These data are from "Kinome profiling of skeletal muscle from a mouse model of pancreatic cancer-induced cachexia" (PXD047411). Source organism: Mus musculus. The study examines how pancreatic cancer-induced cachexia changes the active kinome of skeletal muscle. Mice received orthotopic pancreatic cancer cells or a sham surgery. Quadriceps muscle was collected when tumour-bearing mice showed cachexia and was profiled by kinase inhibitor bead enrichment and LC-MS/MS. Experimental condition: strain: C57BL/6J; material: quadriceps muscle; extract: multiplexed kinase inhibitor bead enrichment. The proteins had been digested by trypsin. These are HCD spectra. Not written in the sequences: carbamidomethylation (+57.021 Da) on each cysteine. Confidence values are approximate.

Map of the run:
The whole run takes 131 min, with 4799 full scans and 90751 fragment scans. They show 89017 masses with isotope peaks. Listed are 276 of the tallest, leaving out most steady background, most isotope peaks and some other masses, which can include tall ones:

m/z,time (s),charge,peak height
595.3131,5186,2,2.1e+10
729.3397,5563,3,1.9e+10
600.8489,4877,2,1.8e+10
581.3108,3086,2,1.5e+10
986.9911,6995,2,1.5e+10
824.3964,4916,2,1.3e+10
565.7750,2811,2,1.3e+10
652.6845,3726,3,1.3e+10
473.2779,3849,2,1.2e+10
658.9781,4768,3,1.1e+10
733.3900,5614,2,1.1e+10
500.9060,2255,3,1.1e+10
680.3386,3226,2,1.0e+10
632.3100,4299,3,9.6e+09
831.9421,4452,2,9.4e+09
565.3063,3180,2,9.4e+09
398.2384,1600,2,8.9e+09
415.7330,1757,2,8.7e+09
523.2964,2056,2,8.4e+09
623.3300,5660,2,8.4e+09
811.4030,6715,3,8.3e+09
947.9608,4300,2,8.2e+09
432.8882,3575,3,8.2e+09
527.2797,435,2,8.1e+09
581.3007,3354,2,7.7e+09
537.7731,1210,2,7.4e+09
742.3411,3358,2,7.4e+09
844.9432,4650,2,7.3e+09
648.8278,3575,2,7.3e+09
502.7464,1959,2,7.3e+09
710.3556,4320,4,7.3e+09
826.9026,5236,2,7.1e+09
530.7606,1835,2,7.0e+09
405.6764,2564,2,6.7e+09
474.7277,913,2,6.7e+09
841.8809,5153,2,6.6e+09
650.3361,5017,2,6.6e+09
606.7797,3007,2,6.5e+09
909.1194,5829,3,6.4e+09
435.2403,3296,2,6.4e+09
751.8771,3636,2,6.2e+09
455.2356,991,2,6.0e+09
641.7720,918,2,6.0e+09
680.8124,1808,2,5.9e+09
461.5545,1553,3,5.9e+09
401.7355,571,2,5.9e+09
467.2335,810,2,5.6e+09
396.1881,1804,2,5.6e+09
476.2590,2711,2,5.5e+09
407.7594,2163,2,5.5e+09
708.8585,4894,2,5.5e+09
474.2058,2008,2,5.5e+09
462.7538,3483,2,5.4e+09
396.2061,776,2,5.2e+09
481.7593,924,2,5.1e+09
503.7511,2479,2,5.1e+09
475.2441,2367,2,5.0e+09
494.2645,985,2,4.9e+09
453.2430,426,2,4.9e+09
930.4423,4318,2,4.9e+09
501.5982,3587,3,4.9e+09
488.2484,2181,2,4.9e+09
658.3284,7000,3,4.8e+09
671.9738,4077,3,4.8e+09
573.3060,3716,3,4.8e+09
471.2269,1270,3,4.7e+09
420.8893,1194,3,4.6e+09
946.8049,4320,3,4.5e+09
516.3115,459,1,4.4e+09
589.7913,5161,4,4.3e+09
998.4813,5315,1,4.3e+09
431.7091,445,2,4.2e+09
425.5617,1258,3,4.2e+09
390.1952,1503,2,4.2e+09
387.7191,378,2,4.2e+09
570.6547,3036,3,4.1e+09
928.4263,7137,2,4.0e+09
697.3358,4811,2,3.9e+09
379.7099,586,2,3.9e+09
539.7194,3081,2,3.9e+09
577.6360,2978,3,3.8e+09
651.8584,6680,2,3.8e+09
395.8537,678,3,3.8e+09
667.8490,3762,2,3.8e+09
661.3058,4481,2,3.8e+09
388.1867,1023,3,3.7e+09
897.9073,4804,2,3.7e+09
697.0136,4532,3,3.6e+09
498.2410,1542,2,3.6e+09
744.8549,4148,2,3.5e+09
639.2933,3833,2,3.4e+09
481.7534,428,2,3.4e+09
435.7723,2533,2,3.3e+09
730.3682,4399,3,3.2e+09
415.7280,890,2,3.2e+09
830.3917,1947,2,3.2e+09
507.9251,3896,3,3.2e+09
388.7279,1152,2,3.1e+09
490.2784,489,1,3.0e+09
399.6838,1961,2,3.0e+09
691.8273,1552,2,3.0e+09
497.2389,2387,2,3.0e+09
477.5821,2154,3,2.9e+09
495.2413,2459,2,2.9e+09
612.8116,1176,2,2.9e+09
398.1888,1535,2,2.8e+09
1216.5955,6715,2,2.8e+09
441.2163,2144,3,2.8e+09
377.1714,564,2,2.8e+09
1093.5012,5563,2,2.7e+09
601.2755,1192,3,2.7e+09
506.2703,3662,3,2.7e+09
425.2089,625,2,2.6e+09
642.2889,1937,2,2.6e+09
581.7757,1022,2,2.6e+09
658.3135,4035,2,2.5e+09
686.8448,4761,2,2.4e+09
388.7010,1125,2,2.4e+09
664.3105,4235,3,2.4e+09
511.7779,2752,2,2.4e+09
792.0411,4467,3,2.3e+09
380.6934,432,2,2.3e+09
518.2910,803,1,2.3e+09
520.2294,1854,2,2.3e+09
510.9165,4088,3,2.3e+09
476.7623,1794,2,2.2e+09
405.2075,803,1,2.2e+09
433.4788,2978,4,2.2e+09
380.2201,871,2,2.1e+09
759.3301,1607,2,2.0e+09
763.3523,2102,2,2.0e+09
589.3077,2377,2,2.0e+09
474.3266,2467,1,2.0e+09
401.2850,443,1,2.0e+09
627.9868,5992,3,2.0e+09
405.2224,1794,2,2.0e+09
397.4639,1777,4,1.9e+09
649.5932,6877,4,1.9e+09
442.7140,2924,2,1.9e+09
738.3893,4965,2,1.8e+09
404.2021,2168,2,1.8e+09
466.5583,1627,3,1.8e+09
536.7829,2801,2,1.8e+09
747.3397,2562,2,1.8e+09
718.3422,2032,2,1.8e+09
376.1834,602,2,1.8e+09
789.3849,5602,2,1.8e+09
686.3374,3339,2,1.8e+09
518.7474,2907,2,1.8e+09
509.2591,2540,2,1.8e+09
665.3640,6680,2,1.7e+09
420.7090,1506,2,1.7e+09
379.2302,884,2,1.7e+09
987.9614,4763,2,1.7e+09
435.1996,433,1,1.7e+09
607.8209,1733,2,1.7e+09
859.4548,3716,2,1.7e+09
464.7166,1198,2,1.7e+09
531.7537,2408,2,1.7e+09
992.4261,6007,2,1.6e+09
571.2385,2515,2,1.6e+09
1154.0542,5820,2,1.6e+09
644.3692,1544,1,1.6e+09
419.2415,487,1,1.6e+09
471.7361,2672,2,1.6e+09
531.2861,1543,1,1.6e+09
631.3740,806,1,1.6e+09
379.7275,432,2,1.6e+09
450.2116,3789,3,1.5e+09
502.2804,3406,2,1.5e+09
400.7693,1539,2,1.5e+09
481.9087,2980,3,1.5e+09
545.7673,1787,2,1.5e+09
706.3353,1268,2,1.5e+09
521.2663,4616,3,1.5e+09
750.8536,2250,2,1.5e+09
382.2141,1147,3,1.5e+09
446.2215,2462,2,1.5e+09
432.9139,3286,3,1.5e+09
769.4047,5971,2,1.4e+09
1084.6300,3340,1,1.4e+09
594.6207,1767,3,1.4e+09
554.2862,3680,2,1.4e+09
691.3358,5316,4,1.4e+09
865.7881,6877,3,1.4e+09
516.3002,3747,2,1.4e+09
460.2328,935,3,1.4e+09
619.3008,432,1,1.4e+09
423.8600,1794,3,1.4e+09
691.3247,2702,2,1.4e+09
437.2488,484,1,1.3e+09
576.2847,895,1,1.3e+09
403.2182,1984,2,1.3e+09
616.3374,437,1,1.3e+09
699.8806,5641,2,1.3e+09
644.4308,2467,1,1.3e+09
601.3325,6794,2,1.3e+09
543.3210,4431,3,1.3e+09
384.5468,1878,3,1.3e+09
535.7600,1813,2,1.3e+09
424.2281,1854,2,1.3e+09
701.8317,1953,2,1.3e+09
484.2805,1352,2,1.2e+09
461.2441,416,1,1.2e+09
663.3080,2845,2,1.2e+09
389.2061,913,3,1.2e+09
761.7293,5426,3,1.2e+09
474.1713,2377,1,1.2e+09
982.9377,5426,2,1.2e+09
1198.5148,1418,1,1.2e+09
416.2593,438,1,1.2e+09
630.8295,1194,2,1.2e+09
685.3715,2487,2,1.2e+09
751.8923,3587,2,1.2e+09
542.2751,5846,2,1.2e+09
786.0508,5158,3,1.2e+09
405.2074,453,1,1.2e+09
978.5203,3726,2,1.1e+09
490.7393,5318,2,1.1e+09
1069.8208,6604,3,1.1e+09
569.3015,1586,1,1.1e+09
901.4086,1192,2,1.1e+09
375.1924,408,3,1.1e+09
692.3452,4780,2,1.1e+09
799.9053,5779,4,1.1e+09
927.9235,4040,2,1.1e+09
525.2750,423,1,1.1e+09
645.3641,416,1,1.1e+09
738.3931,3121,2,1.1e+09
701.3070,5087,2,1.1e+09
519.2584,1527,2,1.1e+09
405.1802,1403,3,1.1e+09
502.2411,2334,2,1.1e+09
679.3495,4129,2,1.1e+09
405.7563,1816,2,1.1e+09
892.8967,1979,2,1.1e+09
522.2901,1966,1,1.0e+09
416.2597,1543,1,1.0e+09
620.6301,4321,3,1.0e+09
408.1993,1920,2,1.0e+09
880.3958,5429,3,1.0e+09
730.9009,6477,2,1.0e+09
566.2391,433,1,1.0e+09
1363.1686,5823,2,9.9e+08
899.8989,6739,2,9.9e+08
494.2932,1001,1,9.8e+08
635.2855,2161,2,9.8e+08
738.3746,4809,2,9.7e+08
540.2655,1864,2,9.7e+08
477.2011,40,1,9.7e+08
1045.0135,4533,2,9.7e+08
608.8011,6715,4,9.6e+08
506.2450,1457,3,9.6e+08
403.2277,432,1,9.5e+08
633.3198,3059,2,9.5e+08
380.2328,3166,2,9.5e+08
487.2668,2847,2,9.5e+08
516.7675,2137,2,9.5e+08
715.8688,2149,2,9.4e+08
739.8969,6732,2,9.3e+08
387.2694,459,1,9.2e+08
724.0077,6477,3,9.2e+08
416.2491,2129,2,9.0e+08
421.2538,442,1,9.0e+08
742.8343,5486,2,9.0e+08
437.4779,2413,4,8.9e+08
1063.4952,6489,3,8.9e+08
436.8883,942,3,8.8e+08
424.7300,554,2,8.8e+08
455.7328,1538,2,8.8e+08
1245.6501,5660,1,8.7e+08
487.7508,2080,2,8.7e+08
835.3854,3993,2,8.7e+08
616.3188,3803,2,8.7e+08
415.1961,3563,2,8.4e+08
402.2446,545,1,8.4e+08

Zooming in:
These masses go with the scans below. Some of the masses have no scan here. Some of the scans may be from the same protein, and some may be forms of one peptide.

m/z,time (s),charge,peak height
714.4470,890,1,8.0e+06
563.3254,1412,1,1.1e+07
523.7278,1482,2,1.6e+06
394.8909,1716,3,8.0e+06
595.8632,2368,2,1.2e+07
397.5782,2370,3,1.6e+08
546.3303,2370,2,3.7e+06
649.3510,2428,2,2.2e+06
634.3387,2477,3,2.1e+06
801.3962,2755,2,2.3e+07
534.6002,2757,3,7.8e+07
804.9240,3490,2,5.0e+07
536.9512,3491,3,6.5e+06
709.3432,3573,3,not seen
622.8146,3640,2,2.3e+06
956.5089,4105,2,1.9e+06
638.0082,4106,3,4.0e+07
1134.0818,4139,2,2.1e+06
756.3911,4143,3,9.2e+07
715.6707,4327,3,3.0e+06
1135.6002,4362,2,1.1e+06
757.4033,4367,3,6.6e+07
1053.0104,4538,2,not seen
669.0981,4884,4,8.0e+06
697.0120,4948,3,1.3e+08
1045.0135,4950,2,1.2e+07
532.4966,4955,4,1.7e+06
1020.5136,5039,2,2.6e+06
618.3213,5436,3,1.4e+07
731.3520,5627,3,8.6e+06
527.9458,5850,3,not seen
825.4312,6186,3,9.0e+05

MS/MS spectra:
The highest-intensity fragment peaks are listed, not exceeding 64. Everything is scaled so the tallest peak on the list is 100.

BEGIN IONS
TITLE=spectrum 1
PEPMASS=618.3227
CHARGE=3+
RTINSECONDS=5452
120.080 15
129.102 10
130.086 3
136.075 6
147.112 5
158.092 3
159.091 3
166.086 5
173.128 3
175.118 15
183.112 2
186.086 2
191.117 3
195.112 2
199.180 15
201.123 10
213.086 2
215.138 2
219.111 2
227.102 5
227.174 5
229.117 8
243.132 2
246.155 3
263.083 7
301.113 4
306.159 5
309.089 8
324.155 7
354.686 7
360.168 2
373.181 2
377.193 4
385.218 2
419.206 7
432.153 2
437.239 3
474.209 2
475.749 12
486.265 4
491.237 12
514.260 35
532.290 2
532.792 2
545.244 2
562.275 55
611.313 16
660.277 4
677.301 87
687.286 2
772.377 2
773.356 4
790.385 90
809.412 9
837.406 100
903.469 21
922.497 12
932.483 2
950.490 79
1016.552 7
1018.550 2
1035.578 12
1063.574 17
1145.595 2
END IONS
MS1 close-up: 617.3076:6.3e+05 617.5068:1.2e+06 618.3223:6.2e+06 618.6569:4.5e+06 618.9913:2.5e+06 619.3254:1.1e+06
ID: DRLEPPELILDANMAR - 0.98
Peak annotations:
y1-NH3: 158.092
y1: 175.118
internal AN: 186.086
internal PP: 195.112
internal LI-CO: 199.180
internal LD-CO: 201.123
internal LE-CO: 215.138
internal EP: 227.102
internal LI: 227.174
internal LD: 229.117
internal LE: 243.132
y2: 246.155
internal DAN: 301.113
b5++: 306.159
internal EPP: 324.155
b6++: 354.686
y3-NH3: 360.168
y3: 377.193
b3: 385.218
b7++: 419.206
internal DANM: 432.153
internal LEPP: 437.239
y4-NH3: 474.209
b8++: 475.749
a4: 486.265
y4: 491.237
b4: 514.260
b9++: 532.290
b9++ iso1: 532.792
y5-NH3: 545.244
y5: 562.275
b5: 611.313
y6-NH3: 660.277
y6: 677.301
y7-H2O: 772.377
y7-NH3: 773.356
y7: 790.385
a7: 809.412
b7: 837.406
y8: 903.469
a8: 922.497
b8-H2O: 932.483
b8: 950.490
y9: 1016.552
a9: 1035.578
b9: 1063.574
y10: 1145.595

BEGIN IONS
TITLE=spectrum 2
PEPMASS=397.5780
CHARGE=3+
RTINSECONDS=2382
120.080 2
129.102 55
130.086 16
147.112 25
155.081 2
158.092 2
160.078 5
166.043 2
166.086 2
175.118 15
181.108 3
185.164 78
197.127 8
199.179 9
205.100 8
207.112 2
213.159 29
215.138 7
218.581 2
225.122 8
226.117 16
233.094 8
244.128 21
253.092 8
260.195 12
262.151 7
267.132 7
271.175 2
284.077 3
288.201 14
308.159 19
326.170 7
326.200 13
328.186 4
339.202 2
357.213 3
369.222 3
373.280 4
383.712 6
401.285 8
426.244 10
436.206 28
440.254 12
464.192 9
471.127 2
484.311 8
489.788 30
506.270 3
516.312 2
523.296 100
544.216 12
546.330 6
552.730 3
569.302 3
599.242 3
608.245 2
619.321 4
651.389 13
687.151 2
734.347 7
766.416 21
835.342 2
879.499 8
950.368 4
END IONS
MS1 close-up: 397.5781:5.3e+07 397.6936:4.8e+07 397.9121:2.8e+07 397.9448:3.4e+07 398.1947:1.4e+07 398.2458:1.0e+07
ID: VLVLDKPGPPR - 0.99
Peak annotations:
internal PG: 155.081
y1-NH3: 158.092
y1: 175.118
a2: 185.164
b2: 213.159
internal DK: 244.128
y5++: 262.151
y6++: 326.200
internal VLD: 328.186
internal LDK: 357.213
y3: 369.222
y7++: 383.712
y4: 426.244
y8++: 440.254
y9++: 489.788
y5-NH3: 506.270
y5: 523.296
y10++: 546.330
y6: 651.389
y7: 766.416
y8: 879.499

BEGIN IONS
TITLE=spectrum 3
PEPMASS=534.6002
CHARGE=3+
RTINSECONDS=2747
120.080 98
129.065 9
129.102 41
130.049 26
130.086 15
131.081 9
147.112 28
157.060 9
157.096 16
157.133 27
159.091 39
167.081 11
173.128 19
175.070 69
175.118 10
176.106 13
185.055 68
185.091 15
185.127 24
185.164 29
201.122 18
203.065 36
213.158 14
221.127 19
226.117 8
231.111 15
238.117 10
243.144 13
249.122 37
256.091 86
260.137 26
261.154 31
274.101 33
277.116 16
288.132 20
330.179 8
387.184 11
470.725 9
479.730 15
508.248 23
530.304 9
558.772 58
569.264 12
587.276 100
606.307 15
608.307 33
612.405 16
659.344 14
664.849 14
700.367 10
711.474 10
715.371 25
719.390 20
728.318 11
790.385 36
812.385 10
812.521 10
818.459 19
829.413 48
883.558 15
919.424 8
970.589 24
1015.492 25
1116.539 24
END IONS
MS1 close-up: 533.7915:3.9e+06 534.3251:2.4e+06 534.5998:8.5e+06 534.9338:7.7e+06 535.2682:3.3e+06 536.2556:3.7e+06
ID: DSALVTWNKPNDGGK - 0.99
Peak annotations:
y1-H2O: 129.102
y1-NH3: 130.086
y3++: 131.081
y1: 147.112
internal AL-CO: 157.133
immonium W: 159.091
internal VT-CO: 173.128
a2: 175.070
b2-H2O: 185.055
internal AL: 185.127
internal LV-CO: 185.164
internal VT: 201.122
b2: 203.065
internal LV: 213.158
y3-H2O: 243.144
b3-H2O: 256.091
internal TW-CO: 260.137
y3: 261.154
b3: 274.101
internal TW: 288.132
b4: 387.184
y9++: 508.248
y10++: 558.772
y6-H2O: 569.264
y6: 587.276
y11++: 608.307
y12++: 664.849
y13++: 700.367
y7: 715.371
y8-NH3: 812.385
y8: 829.413
y9: 1015.492
y10: 1116.539

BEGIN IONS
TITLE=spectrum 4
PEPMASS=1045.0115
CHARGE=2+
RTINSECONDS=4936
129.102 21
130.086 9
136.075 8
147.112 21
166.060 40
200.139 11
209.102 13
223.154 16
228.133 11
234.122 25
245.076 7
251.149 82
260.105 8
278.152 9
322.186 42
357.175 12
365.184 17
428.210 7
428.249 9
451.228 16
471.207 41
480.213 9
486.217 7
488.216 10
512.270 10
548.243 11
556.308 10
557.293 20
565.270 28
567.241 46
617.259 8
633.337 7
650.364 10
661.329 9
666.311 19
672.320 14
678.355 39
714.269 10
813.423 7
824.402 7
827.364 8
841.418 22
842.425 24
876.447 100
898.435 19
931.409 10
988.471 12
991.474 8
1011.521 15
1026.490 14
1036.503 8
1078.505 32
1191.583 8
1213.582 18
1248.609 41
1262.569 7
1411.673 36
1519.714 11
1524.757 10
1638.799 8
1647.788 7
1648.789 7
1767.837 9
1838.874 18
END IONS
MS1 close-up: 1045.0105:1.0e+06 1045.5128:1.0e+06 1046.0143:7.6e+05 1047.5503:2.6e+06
ID: IHAENLYGISDPLVSDSMK - 0.99
Peak annotations:
y1-H2O: 129.102
y1-NH3: 130.086
immonium Y: 136.075
y1: 147.112
internal NL-CO: 200.139
internal HA: 209.102
a2: 223.154
internal NL: 228.133
b2: 251.149
y2: 278.152
b3: 322.186
internal ENL: 357.175
y3: 365.184
internal AENL: 428.210
b4: 451.228
y4: 480.213
internal PLVSD: 512.270
b5-NH3: 548.243
b5: 565.270
y5: 567.241
a6: 650.364
b6-NH3: 661.329
y6: 666.311
b6: 678.355
a7: 813.423
b7: 841.418
y8: 876.447
b8: 898.435
y18++: 988.471
y9: 991.474
b9: 1011.521
p-NH3++: 1036.503
y10: 1078.505
y11: 1191.583
b11: 1213.582
y12: 1248.609
y13: 1411.673
y14: 1524.757
y15: 1638.799
y16: 1767.837
y17: 1838.874

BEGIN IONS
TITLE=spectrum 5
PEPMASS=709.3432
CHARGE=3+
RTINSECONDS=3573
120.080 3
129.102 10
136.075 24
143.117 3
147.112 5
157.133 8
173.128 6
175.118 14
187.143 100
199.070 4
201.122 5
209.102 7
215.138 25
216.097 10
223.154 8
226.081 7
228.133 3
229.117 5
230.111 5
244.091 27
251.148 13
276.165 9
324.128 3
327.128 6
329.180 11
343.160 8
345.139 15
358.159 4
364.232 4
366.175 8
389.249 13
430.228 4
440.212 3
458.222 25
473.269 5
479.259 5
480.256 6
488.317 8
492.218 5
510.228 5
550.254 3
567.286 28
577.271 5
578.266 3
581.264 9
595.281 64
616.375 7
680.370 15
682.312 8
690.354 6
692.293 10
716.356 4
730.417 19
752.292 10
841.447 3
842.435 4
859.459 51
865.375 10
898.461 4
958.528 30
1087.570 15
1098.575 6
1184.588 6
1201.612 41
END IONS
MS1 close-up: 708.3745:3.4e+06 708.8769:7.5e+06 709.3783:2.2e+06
ID: NAAHEDGGIYSLT(-h2o)VENPAGTK - 0.25 / NAAHEDGGIYS(-h2o)LTVENPAGTK - 0.10
Peak annotations under the best match:
y1-H2O: 129.102
immonium Y: 136.075
y1: 147.112
y5-H2O++: 228.133
y5: 473.269
y7: 716.356
b8: 752.292
b9: 865.375
y9: 898.461
y11: 1098.575

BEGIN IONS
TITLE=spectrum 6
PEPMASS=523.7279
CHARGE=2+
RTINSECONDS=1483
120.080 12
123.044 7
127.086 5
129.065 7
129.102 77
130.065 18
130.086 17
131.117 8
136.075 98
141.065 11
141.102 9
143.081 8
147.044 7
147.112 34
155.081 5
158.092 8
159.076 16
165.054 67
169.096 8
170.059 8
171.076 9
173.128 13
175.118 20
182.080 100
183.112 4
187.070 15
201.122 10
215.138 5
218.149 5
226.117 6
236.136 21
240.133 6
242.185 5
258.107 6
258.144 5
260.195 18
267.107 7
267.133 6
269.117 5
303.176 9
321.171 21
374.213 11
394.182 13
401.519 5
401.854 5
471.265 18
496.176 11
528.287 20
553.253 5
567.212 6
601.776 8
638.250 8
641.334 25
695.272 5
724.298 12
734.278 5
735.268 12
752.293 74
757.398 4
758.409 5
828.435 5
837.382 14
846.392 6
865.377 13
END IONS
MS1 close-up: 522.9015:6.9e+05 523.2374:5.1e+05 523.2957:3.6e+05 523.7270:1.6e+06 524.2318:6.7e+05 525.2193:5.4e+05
ID: NAAHEDGGIY - 0.99
Peak annotations:
immonium Y: 136.075
a2: 158.092
y1: 182.080
b4: 394.182
b6: 638.250
b7: 695.272
a8: 724.298
b8-H2O: 734.278
b8-NH3: 735.268
b8: 752.293
a9: 837.382
b9: 865.377

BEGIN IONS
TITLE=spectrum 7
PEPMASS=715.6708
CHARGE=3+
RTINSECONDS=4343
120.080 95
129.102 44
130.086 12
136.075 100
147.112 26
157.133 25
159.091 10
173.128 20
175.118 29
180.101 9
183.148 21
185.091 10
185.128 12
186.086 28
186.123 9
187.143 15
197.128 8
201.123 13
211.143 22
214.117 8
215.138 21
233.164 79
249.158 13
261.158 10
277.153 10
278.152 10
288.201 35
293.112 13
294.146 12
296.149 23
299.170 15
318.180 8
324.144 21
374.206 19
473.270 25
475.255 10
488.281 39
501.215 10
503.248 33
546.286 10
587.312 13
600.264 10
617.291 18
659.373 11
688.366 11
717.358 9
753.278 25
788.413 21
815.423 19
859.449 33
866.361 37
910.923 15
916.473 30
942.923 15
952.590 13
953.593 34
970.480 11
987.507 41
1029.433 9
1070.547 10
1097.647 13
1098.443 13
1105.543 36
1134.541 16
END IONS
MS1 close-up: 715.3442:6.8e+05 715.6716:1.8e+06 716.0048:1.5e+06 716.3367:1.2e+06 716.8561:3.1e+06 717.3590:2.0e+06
ID: N(deam)AAHEDGGIYSLTVENPAGTK - 0.60
Peak annotations:
y1-H2O: 129.102
y1-NH3: 130.086
immonium Y: 136.075
y1: 147.112
y4-NH3++: 180.101
y5: 473.270
y6: 587.312
b8: 753.278
y8: 815.423
b9: 866.361
y9: 916.473
b10: 1029.433
b11-H2O: 1098.443

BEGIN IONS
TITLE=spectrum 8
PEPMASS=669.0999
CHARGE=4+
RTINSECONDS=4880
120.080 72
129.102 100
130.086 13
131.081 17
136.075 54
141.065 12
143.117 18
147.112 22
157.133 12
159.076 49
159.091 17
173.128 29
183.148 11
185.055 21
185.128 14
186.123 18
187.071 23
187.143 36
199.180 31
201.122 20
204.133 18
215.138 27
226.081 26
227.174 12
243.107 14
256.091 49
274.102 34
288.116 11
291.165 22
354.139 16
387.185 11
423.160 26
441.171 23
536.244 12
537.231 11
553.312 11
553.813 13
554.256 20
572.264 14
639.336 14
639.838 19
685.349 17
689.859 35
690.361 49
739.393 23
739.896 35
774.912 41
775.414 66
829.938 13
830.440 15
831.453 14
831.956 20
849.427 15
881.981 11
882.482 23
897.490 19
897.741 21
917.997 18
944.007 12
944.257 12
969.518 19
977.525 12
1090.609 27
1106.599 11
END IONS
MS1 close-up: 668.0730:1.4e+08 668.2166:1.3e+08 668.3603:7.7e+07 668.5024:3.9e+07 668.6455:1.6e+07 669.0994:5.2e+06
Relative to scan 3, this peptide measures about 1071.59 Da heavier. Shared peaks include scan 3's b3, b4 and y1.
ID: DSALVTWNKPNDGGKPITNYILEK - 0.60
Peak annotations:
y1-H2O: 129.102
y1-NH3: 130.086
immonium Y: 136.075
y1: 147.112
immonium W: 159.091
b2-H2O: 185.055
b3-H2O: 256.091
b3: 274.102
b4: 387.185
y15++: 829.938
y15++ iso1: 830.440
y9: 1090.609

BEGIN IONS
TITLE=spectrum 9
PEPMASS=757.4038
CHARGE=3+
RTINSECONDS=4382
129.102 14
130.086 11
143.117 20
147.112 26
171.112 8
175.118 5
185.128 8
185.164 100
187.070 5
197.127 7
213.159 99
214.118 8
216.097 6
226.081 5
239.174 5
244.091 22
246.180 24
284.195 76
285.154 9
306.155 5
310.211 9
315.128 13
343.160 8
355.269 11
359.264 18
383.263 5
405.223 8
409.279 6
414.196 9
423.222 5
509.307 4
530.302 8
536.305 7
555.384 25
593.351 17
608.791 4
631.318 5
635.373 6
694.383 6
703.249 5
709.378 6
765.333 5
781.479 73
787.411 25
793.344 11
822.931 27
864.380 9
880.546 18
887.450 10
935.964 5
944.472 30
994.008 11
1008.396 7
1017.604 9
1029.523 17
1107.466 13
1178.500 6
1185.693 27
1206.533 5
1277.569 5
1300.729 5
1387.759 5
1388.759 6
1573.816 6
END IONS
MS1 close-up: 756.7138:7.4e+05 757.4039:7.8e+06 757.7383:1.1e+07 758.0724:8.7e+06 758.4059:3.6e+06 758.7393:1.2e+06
ID: VLAVNEAGESDPAHVPEPVLVK - 0.99
Peak annotations:
y1-H2O: 129.102
y1-NH3: 130.086
internal AV-CO: 143.117
y1: 147.112
internal AV: 171.112
internal LA: 185.128
a2: 185.164
internal GE: 187.070
internal VP: 197.127
b2: 213.159
internal VN: 214.118
internal NE-CO: 216.097
internal NE-H2O: 226.081
internal NE: 244.091
y2: 246.180
b3: 284.195
internal AVN: 285.154
internal PAH: 306.155
internal PVL: 310.211
internal NEA: 315.128
internal VNE: 343.160
a4: 355.269
y3: 359.264
b4: 383.263
internal PAHV: 405.223
internal PVLV: 409.279
internal AVNE: 414.196
internal VPEP: 423.222
y9++: 509.307
internal PEPVL: 536.305
y5: 555.384
y11++: 593.351
internal PAHVPE: 631.318
internal PEPVLV: 635.373
y13++: 694.383
y7: 781.479
y15++: 787.411
y16++: 822.931
y8: 880.546
y17++: 887.450
y18-NH3++: 935.964
y18++: 944.472
y19++: 994.008
y9: 1017.604
y20++: 1029.523
y11: 1185.693
y12: 1300.729
y13: 1387.759
y13 iso1: 1388.759
y15: 1573.816

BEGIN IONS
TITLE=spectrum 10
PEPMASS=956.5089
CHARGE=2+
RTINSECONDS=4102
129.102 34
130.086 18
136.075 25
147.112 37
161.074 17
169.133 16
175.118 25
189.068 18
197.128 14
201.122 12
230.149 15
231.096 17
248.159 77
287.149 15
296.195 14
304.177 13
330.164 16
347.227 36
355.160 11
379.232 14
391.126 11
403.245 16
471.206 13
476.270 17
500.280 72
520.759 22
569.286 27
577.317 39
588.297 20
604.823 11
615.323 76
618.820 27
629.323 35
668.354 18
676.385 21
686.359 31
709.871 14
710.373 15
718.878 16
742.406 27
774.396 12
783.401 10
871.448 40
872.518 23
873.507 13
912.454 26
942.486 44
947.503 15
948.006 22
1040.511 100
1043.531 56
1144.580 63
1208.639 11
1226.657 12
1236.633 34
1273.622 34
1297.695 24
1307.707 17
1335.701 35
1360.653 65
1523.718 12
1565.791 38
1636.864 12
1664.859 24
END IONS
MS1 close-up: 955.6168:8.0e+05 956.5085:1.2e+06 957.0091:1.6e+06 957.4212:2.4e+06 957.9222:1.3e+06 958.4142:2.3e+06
ID: FRVPDAPEQPVVTEVTK - 0.99
Peak annotations:
y1-H2O: 129.102
y1-NH3: 130.086
y1: 147.112
internal VP-CO: 169.133
internal VP: 197.128
internal VT: 201.122
y2-H2O: 230.149
internal TE: 231.096
y2: 248.159
b2-NH3: 287.149
internal PVV: 296.195
b2: 304.177
internal VTE: 330.164
y3: 347.227
internal PEQ: 355.160
b3: 403.245
y4: 476.270
b9++: 520.759
b10++: 569.286
y5: 577.317
y11-H2O++: 604.823
b5: 615.323
b11++: 618.820
b12++: 668.354
y6: 676.385
b6: 686.359
b13-H2O++: 709.871
b13-H2O++ iso1: 710.373
b13++: 718.878
b14-H2O++: 774.396
b8: 912.454
p-H2O++: 947.503
p-H2O++ iso1: 948.006
b9: 1040.511
y11-H2O: 1208.639
y11: 1226.657
b11: 1236.633
y12: 1297.695
a12: 1307.707
b12: 1335.701
b14: 1565.791
a15: 1636.864
b15: 1664.859
Likely interfering peptide: GMSDYSETTAEIEPVER, charge 2, m/z 957.42; its peaks: y1 175.118, b2 189.068, b4 391.126, y4 500.280, y5 629.323, y6 742.406, y7 871.448, y8 942.486, y9 1043.531, y10 1144.580, y11 1273.622, y12 1360.653, y13 1523.718

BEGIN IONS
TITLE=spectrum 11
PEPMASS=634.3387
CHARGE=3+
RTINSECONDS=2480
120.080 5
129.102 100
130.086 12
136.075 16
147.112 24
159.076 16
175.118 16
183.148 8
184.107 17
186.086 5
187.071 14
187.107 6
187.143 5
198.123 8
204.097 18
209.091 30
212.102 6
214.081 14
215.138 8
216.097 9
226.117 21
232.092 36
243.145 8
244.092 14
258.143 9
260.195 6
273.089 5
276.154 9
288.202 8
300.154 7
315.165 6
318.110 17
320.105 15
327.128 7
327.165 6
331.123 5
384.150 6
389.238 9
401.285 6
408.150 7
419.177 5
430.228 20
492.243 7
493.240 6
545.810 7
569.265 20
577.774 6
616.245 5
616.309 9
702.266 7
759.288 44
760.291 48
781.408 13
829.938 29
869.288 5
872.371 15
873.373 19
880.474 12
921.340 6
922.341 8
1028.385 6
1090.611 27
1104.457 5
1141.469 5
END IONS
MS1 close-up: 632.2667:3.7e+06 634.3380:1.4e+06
ID: NKPNDGGKPITNYILEK - 0.99
Peak annotations:
y1-H2O: 129.102
y1-NH3: 130.086
immonium Y: 136.075
y1: 147.112
b2-NH3: 226.117
b2: 243.145
y2-H2O: 258.143
y2: 276.154
internal PND: 327.128
internal PNDG: 384.150
y3: 389.238
internal ITNY: 492.243
y9++: 545.810
b5: 569.265
y14++: 781.408
y15++: 829.938
y7: 880.474
y9: 1090.611

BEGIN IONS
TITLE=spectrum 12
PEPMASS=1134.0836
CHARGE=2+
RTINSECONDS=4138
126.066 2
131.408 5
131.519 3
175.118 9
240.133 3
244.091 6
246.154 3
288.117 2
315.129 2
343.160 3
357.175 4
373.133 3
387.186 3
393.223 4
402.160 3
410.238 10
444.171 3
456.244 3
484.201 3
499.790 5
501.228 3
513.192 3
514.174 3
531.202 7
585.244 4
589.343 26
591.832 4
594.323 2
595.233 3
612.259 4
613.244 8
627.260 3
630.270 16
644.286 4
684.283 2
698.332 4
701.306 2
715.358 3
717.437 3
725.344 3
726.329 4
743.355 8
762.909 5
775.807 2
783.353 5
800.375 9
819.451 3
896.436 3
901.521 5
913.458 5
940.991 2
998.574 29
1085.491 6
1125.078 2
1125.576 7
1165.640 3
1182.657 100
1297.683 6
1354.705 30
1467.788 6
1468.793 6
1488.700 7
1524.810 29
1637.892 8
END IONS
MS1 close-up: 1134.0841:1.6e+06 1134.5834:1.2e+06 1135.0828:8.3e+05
ID: VSAENEIGIGDPSPPSKPVFAR - 0.99
Peak annotations:
y1: 175.118
b3-H2O: 240.133
internal EN: 244.091
y2: 246.154
internal SAE: 288.117
internal AEN: 315.129
internal GIGD: 343.160
internal NEI: 357.175
internal ENE: 373.133
b4: 387.186
y3: 393.223
internal SAEN: 402.160
internal PPSK: 410.238
internal AENE: 444.171
b5-NH3: 484.201
b5: 501.228
y5: 589.343
y11++: 591.832
internal PSPPSK: 594.323
b6-H2O: 612.259
b6-NH3: 613.244
b6: 630.270
a7: 715.358
y6: 717.437
b7-H2O: 725.344
b7-NH3: 726.329
b7: 743.355
y15++: 762.909
b8-NH3: 783.353
b8: 800.375
y16++: 819.451
b9-NH3: 896.436
y8: 901.521
b9: 913.458
y18++: 940.991
y9: 998.574
p-H2O++: 1125.078
p-NH3++: 1125.576
y11-NH3: 1165.640
y11: 1182.657
y12: 1297.683
y13: 1354.705
y14: 1467.788
y14 iso1: 1468.793
y15: 1524.810
y16: 1637.892

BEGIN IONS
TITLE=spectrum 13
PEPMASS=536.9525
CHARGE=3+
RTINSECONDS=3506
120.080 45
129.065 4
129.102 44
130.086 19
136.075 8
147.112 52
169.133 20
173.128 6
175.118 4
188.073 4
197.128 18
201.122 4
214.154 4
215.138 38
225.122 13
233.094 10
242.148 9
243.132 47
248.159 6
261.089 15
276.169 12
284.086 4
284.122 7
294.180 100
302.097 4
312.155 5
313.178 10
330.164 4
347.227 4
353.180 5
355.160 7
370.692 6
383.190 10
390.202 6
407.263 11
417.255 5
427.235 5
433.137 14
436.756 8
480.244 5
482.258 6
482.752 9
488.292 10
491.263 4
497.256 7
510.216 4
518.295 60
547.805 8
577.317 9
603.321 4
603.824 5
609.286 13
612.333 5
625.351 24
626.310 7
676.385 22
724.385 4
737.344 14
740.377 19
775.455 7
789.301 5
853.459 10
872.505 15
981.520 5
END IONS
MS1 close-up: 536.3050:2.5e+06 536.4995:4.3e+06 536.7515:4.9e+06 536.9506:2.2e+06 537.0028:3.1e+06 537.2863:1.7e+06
Relative to scan 10, this peptide measures about 303.17 Da lighter. Shared peaks include scan 10's y1, y2, y3, y5 and y6. Moved by the same mass: scan 10's b5 to 312.155 (b3 here), b6 to 383.190 (b4 here), b8 to 609.286 (b6 here), b9 to 737.344 (b7 here).
ID: VPDAPEQPVVTEVTK - 0.99
Peak annotations:
y1-H2O: 129.102
y1-NH3: 130.086
y1: 147.112
a2: 169.133
b2: 197.128
y2: 248.159
internal PDA: 284.122
b3: 312.155
internal VTE: 330.164
y3: 347.227
internal PEQ: 355.160
b4: 383.190
y8++: 436.756
b5: 480.244
internal PDAPE: 510.216
y5: 577.317
b6: 609.286
internal PVVTEV: 625.351
y6: 676.385
b7: 737.344
y7: 775.455
y8: 872.505

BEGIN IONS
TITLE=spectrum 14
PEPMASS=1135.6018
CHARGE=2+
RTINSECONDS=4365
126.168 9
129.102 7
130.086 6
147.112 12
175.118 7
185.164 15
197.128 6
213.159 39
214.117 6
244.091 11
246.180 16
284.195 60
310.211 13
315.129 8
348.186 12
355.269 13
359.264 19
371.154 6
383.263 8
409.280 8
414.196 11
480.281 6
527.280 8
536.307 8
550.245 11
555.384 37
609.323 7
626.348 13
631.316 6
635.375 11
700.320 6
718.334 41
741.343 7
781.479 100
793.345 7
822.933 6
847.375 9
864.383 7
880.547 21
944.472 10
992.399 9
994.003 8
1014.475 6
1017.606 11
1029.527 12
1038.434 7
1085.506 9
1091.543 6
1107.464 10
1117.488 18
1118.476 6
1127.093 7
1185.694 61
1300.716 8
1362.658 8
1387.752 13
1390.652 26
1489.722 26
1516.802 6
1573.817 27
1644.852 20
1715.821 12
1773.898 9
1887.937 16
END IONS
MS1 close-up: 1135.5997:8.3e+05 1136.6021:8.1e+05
Same neutral mass as scan 9, at another charge and at about the same time. Shared peaks include scan 9's y11, y12, y13, y15, y16++, y18++, y19++ and y20++.
ID: VLAVNEAGESDPAHVPEPVLVK - 0.99
Peak annotations:
y1-H2O: 129.102
y1-NH3: 130.086
y1: 147.112
a2: 185.164
internal VP: 197.128
b2: 213.159
internal VN: 214.117
internal NE: 244.091
y2: 246.180
b3: 284.195
internal PVL: 310.211
internal NEA: 315.129
a4: 355.269
y3: 359.264
internal SDPA: 371.154
b4: 383.263
internal PVLV: 409.280
internal AVNE: 414.196
b5-NH3: 480.281
internal PEPVL: 536.307
y5: 555.384
b6-NH3: 609.323
b6: 626.348
internal PAHVPE: 631.316
internal PEPVLV: 635.375
y7: 781.479
y16++: 822.933
y8: 880.547
y18++: 944.472
y19++: 994.003
y9: 1017.606
y20++: 1029.527
b11: 1085.506
p-NH3++: 1127.093
y11: 1185.694
y12: 1300.716
a14: 1362.658
y13: 1387.752
b14: 1390.652
b15: 1489.722
y14: 1516.802
y15: 1573.817
y16: 1644.852
b17: 1715.821
y17: 1773.898
y18: 1887.937

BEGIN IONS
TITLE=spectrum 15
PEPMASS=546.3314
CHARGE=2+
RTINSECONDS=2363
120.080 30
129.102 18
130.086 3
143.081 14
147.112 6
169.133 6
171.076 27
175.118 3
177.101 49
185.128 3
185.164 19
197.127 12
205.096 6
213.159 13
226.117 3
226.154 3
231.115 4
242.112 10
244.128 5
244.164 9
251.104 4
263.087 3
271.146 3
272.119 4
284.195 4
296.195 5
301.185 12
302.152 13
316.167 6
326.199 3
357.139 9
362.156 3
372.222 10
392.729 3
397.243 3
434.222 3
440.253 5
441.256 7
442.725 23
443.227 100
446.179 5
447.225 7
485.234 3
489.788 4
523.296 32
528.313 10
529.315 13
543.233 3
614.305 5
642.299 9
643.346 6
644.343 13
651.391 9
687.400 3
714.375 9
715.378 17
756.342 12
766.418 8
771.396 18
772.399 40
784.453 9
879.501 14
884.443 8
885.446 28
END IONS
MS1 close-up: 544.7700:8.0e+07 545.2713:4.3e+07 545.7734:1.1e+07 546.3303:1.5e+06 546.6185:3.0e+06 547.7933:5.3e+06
Against scan 2, the neutral mass is about 99.06 Da lighter. The two peak together, so the shorter may have broken off the longer in the ion source. Recurring here: scan 2's y1, y5, y6, y6++, y7, y8, y8++ and y9++.
ID: LVLDKPGPPR - 0.90
Peak annotations:
y1: 175.118
a2: 185.164
b2: 213.159
y6++: 326.199
y8++: 440.253
y9++: 489.788
y5: 523.296
y6: 651.391
y7: 766.418
y8: 879.501

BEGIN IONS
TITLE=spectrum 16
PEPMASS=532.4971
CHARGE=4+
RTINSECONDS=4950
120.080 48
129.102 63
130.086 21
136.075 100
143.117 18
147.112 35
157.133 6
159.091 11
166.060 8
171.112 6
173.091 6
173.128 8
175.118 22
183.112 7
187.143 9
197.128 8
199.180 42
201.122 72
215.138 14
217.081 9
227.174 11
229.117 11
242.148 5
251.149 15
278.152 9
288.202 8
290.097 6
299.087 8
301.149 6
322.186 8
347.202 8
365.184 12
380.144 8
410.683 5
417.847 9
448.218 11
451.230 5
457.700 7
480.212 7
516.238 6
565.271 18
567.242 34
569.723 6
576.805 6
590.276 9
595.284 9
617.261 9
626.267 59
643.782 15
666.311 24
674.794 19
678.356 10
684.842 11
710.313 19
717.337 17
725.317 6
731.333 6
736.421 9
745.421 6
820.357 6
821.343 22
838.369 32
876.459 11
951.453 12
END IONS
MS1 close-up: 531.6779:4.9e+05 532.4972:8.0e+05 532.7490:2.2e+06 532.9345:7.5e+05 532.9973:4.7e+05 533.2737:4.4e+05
Relative to scan 4, this peptide measures about 37.95 Da heavier. Recurring here: scan 4's b5, b6, y1, y2, y3, y4, y5 and y6.
ID: IHAENLYGISDPLVSDSMK + a calcium ion in place of two protons (+37.947 Da) (site open) - 0.90
Peak annotations:
y1-H2O: 129.102
y1-NH3: 130.086
immonium Y: 136.075
internal GI-CO: 143.117
y1: 147.112
internal GI: 171.112
internal IS-CO: 173.128
internal IS-H2O: 183.112
internal IS: 201.122
b2: 251.149
y2: 278.152
internal SDS: 290.097
b3: 322.186
y3: 365.184
internal NLYG: 448.218
b4: 451.230
y4: 480.212
b5: 565.271
y5: 567.242
b11-H2O++: 617.261
b11++: 626.267
y12++: 643.782
y6: 666.311
b12++: 674.794
b6: 678.356
y13++: 725.317
b13++: 731.333

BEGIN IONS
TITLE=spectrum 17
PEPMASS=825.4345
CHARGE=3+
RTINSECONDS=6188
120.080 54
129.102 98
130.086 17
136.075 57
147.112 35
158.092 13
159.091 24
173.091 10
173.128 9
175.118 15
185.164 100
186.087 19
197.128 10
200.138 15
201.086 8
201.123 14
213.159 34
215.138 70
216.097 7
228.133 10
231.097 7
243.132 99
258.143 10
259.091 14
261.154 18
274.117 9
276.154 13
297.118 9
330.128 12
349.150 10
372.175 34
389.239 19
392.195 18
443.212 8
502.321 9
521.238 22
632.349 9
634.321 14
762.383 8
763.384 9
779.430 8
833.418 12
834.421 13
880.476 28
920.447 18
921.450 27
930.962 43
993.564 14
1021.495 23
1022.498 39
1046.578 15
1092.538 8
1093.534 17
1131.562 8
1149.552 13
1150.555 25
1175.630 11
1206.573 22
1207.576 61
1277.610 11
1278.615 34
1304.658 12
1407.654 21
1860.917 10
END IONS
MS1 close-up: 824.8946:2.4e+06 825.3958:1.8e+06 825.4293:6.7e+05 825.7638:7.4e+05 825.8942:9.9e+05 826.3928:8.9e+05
ID: VISWKPPLDDGGSEITNYIIEK - 0.90
Peak annotations:
y1-H2O: 129.102
y1-NH3: 130.086
immonium Y: 136.075
y1: 147.112
immonium W: 159.091
a2: 185.164
b2: 213.159
y2-H2O: 258.143
y2: 276.154
y3: 389.239
y4: 502.321
y6: 779.430
y7: 880.476
y17++: 930.962
y8: 993.564
y20++: 1131.562
y17: 1860.917

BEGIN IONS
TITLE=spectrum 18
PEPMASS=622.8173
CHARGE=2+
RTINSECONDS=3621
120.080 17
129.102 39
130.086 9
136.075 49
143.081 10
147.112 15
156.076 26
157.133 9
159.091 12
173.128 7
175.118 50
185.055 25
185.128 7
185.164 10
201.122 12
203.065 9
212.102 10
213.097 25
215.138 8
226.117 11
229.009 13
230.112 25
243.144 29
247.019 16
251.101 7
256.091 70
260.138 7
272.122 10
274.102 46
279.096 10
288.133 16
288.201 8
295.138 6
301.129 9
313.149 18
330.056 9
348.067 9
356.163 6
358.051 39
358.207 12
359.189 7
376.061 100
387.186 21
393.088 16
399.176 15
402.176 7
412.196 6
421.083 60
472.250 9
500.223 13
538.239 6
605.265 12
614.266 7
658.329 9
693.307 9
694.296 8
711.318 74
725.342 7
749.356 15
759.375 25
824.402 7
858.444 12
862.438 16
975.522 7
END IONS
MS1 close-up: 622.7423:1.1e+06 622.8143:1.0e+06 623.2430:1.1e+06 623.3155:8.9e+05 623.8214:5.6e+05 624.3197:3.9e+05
Compared with scan 3, this peptide measures about 357.16 Da lighter. The peaks in common include that scan's b2, b3 and b4. Moved by the same mass: that scan's y6 to 230.112 (y2 here), y7 to 358.207 (y3 here), y8 to 472.250 (y4 here), y9 to 658.329 (y5 here), y10 to 759.375 (y6 here).
ID: DSALVTWNKPN - 0.99
Peak annotations:
immonium W: 159.091
b2-H2O: 185.055
b2: 203.065
y2-H2O: 212.102
y2: 230.112
b3-H2O: 256.091
b3: 274.102
y3: 358.207
a4: 359.189
b4: 387.186
internal TWN: 402.176
y4: 472.250
y5: 658.329
y6: 759.375
y7: 858.444

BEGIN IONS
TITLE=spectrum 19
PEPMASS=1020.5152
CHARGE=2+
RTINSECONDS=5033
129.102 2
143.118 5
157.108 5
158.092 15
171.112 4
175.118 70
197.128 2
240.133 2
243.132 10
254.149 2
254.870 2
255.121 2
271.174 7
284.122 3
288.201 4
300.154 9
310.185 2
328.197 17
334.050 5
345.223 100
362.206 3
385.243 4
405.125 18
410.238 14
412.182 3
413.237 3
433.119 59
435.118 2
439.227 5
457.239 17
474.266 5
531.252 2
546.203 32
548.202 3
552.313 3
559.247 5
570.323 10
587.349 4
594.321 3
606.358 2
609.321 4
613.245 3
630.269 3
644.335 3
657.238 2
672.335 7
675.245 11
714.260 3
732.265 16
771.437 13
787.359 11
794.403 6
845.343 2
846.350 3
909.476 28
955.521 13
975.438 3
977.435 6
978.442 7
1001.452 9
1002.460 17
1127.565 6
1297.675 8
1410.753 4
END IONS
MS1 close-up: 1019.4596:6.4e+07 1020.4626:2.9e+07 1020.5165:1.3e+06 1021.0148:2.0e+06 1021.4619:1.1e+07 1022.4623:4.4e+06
Compared with scan 12, this peptide measures about 227.14 Da lighter. Shared peaks include that scan's b6. Moved by the same mass: scan 12's y5 to 362.206 (y3 here), y9 to 771.437 (y7 here), y11 to 955.521 (y9 here), y13 to 1127.565 (y11 here), y15 to 1297.675 (y13 here).
ID: VSAENEIGIGDPSPPSKPVF - 0.90
Peak annotations:
b3-H2O: 240.133
y3: 362.206
b6-NH3: 613.245
b6: 630.269
y7: 771.437
y9: 955.521
y11: 1127.565
y13: 1297.675
y14: 1410.753

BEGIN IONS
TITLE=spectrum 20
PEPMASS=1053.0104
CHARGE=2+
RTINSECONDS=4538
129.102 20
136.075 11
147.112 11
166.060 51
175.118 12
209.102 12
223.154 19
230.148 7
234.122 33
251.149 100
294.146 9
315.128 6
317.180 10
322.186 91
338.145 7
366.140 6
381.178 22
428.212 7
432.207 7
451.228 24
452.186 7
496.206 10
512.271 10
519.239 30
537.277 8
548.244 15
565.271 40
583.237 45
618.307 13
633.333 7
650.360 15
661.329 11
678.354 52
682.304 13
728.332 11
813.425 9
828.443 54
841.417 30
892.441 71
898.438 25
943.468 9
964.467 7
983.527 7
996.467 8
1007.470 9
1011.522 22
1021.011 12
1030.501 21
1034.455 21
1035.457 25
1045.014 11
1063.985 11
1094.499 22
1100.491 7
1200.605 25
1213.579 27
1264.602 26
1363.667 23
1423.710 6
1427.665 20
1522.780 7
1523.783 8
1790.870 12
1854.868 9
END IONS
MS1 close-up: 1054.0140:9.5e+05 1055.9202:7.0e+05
Against scan 4, the neutral mass is about 16.00 Da heavier. Recurring here: scan 4's b4, b5, b6, b7, b8, b9, b11 and y1. Shifted by that mass: scan 4's y2 to 294.146, y3 to 381.178, y4 to 496.206, y5 to 583.237, y6 to 682.304.
ID: IHAENLYGISDPLVSDSM(ox)K - 0.99
Peak annotations:
y1-H2O: 129.102
immonium Y: 136.075
y1: 147.112
internal HA: 209.102
a2: 223.154
y2-CH4SO: 230.148
b2: 251.149
y2: 294.146
internal AEN: 315.128
y3-CH4SO: 317.180
b3: 322.186
internal HAE: 338.145
y3: 381.178
internal AENL: 428.212
y4-CH4SO: 432.207
b4: 451.228
internal HAEN: 452.186
y4: 496.206
internal PLVSD: 512.271
y5-CH4SO: 519.239
a5: 537.277
b5-NH3: 548.244
b5: 565.271
y5: 583.237
y6-CH4SO: 618.307
a6: 650.360
b6-NH3: 661.329
b6: 678.354
y6: 682.304
a7: 813.425
y8-CH4SO: 828.443
b7: 841.417
y8: 892.441
b8: 898.438
y9-CH4SO: 943.468
y18-CH4SO++: 964.467
a9: 983.527
y18++: 996.467
y9: 1007.470
b9: 1011.522
p-CH4SO++: 1021.011
y10-CH4SO: 1030.501
y10: 1094.499
y12-CH4SO: 1200.605
b11: 1213.579
y12: 1264.602
y13-CH4SO: 1363.667
b13: 1423.710
y13: 1427.665
b14: 1522.780
b14 iso1: 1523.783
y17-CH4SO: 1790.870
y17: 1854.868

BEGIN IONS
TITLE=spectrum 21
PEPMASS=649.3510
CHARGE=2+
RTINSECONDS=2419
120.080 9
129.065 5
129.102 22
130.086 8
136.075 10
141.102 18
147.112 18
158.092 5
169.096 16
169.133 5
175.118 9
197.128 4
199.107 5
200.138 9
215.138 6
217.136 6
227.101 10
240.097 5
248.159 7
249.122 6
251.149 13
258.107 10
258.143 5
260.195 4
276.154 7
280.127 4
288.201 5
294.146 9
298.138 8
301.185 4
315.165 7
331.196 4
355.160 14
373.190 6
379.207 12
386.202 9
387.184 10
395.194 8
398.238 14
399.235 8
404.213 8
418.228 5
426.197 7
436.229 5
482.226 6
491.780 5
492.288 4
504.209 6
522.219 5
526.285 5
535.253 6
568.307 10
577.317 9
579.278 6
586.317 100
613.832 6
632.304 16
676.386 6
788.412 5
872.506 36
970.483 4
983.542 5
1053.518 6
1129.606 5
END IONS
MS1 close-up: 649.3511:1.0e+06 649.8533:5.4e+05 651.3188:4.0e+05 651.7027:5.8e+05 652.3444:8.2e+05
Against scan 13, the neutral mass is about 311.15 Da lighter. Recurring here: scan 13's y1, y2, y5, y6 and y8. Moved by the same mass: that scan's b5 to 169.096 (b2 here), b6 to 298.138 (b3 here), b7 to 426.197 (b4 here).
ID: APEQPVVTEVTK - 0.99
Peak annotations:
y1-H2O: 129.102
y1-NH3: 130.086
a2: 141.102
y1: 147.112
b2: 169.096
y2: 248.159
b3-H2O: 280.127
b3: 298.138
internal PEQ: 355.160
b4: 426.197
y9-H2O++: 491.780
internal PVVTE: 526.285
y5: 577.317
y11++: 613.832
y6: 676.386
y8: 872.506
y9-NH3: 983.542
y10: 1129.606

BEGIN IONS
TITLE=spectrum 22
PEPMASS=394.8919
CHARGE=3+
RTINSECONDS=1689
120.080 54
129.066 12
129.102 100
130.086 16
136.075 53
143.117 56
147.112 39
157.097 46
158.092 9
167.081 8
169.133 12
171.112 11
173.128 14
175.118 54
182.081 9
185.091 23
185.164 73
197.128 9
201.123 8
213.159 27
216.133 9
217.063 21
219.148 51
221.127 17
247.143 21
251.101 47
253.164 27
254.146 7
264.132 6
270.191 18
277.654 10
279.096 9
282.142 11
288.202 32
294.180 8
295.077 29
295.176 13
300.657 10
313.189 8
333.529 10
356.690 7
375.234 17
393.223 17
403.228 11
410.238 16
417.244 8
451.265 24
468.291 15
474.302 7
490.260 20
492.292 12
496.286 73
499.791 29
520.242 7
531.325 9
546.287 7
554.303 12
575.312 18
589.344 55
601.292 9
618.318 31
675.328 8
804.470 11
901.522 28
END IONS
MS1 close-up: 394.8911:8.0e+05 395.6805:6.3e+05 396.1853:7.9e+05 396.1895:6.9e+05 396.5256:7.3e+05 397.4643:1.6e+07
Against scan 12, the neutral mass is about 1084.50 Da lighter. Shared peaks include that scan's y1, y3, y5 and y8.
ID: PSPPSKPVFAR - 0.99
Peak annotations:
immonium F: 120.080
a2: 157.097
y1-NH3: 158.092
b2-H2O: 167.081
y1: 175.118
b2: 185.091
a3: 254.146
b3-H2O: 264.132
b3: 282.142
y5++: 295.176
y9+++: 333.529
y3: 393.223
internal PPSK: 410.238
y8++: 451.265
y4: 492.292
y9++: 499.791
y5: 589.344
y7: 804.470
y8: 901.522

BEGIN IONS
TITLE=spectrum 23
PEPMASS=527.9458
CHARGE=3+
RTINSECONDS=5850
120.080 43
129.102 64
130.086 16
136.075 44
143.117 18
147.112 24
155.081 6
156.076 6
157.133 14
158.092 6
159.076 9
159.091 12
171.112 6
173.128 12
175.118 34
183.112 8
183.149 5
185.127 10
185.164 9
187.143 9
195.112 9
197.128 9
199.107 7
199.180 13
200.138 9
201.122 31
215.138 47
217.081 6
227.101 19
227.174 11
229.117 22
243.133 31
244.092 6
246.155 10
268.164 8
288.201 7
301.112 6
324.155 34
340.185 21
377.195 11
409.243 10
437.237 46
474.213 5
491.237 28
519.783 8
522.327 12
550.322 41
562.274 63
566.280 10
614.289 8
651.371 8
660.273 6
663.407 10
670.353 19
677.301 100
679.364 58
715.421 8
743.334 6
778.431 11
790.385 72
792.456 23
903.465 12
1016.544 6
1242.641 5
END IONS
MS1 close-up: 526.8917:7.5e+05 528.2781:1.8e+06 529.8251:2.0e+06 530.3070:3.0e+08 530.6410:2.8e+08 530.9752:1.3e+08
Compared with scan 1, this peptide measures about 271.13 Da lighter. The peaks in common include that scan's y2, y3, y4, y5, y6, y7, y8 and y9. Shifted by that mass: scan 1's b4 to 243.133 (b2 here), b5 to 340.185 (b3 here), b7 to 566.280 (b5 here), b8 to 679.364 (b6 here).
ID: LEPPELILDANMAR - 0.99
Peak annotations:
y1-NH3: 158.092
y1: 175.118
internal PP: 195.112
internal EP-CO: 199.107
internal LI-CO: 199.180
internal LD-CO: 201.122
a2: 215.138
internal EP: 227.101
internal LI: 227.174
internal LD: 229.117
b2: 243.133
y2: 246.155
internal DAN: 301.112
internal EPP: 324.155
b3: 340.185
y3: 377.195
a4: 409.243
b4: 437.237
y4-NH3: 474.213
y4: 491.237
internal PPELI: 550.322
y5: 562.274
b5: 566.280
a6: 651.371
y6-NH3: 660.273
internal PPELIL: 663.407
y12++: 670.353
y6: 677.301
b6: 679.364
y7: 790.385
y8: 903.465
y9: 1016.544
y11: 1242.641

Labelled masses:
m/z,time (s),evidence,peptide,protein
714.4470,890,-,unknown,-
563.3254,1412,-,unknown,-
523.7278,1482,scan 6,NAAHEDGGIY,Ttn
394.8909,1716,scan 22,PSPPSKPVFAR,Ttn
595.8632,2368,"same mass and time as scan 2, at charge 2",VLVLDKPGPPR,Ttn
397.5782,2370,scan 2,VLVLDKPGPPR,Ttn
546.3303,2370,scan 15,LVLDKPGPPR,Ttn
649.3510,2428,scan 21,APEQPVVTEVTK,Ttn
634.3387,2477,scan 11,NKPNDGGKPITNYILEK,Ttn
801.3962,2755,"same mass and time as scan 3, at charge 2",DSALVTWNKPNDGGK,Ttn
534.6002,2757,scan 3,DSALVTWNKPNDGGK,Ttn
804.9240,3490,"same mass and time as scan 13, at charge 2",VPDAPEQPVVTEVTK,Ttn
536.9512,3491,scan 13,VPDAPEQPVVTEVTK,Ttn
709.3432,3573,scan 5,NAAHEDGGIYSLT(-h2o)VENPAGTK (only a guess),"Ttn, if the peptide is right"
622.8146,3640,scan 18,DSALVTWNKPN,Ttn
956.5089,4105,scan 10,FRVPDAPEQPVVTEVTK,Ttn
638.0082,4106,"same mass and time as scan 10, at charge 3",FRVPDAPEQPVVTEVTK,Ttn
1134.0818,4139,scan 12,VSAENEIGIGDPSPPSKPVFAR,Ttn
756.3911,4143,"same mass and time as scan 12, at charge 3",VSAENEIGIGDPSPPSKPVFAR,Ttn
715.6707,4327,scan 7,N(deam)AAHEDGGIYSLTVENPAGTK (uncertain),"Ttn, if the peptide is right"
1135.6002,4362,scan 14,VLAVNEAGESDPAHVPEPVLVK,Ttn
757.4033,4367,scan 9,VLAVNEAGESDPAHVPEPVLVK,Ttn
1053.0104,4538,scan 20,IHAENLYGISDPLVSDSM(ox)K,Ttn
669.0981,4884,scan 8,DSALVTWNKPNDGGKPITNYILEK (uncertain),"Ttn, if the peptide is right"
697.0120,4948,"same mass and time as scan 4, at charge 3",IHAENLYGISDPLVSDSMK,Ttn
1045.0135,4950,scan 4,IHAENLYGISDPLVSDSMK,Ttn
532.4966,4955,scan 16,"IHAENLYGISDPLVSDSMK, carrying a calcium ion in place of two protons (+37.947 Da) at an undetermined site",Ttn
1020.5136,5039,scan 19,VSAENEIGIGDPSPPSKPVF,Ttn
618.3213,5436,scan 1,DRLEPPELILDANMAR,Ttn
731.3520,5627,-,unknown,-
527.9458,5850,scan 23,LEPPELILDANMAR,Ttn
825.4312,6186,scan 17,VISWKPPLDDGGSEITNYIIEK,Ttn

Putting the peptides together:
- Scans 1, 2, 3, 4, 6, 9, 10, 11, 12, 13, 14, 15, 16, 17, 18, 19, 20, 21, 22 and 23: 17 peptides of Titin (Ttn, A2ASS6). These scans cover residues 18719-18740, 18775-18793, 18798-18838, 18875-18896, 18978-19015, 19067-19076 and 19093-19103 of its 35213 residues. Scans 5, 7 and 8 may belong here too.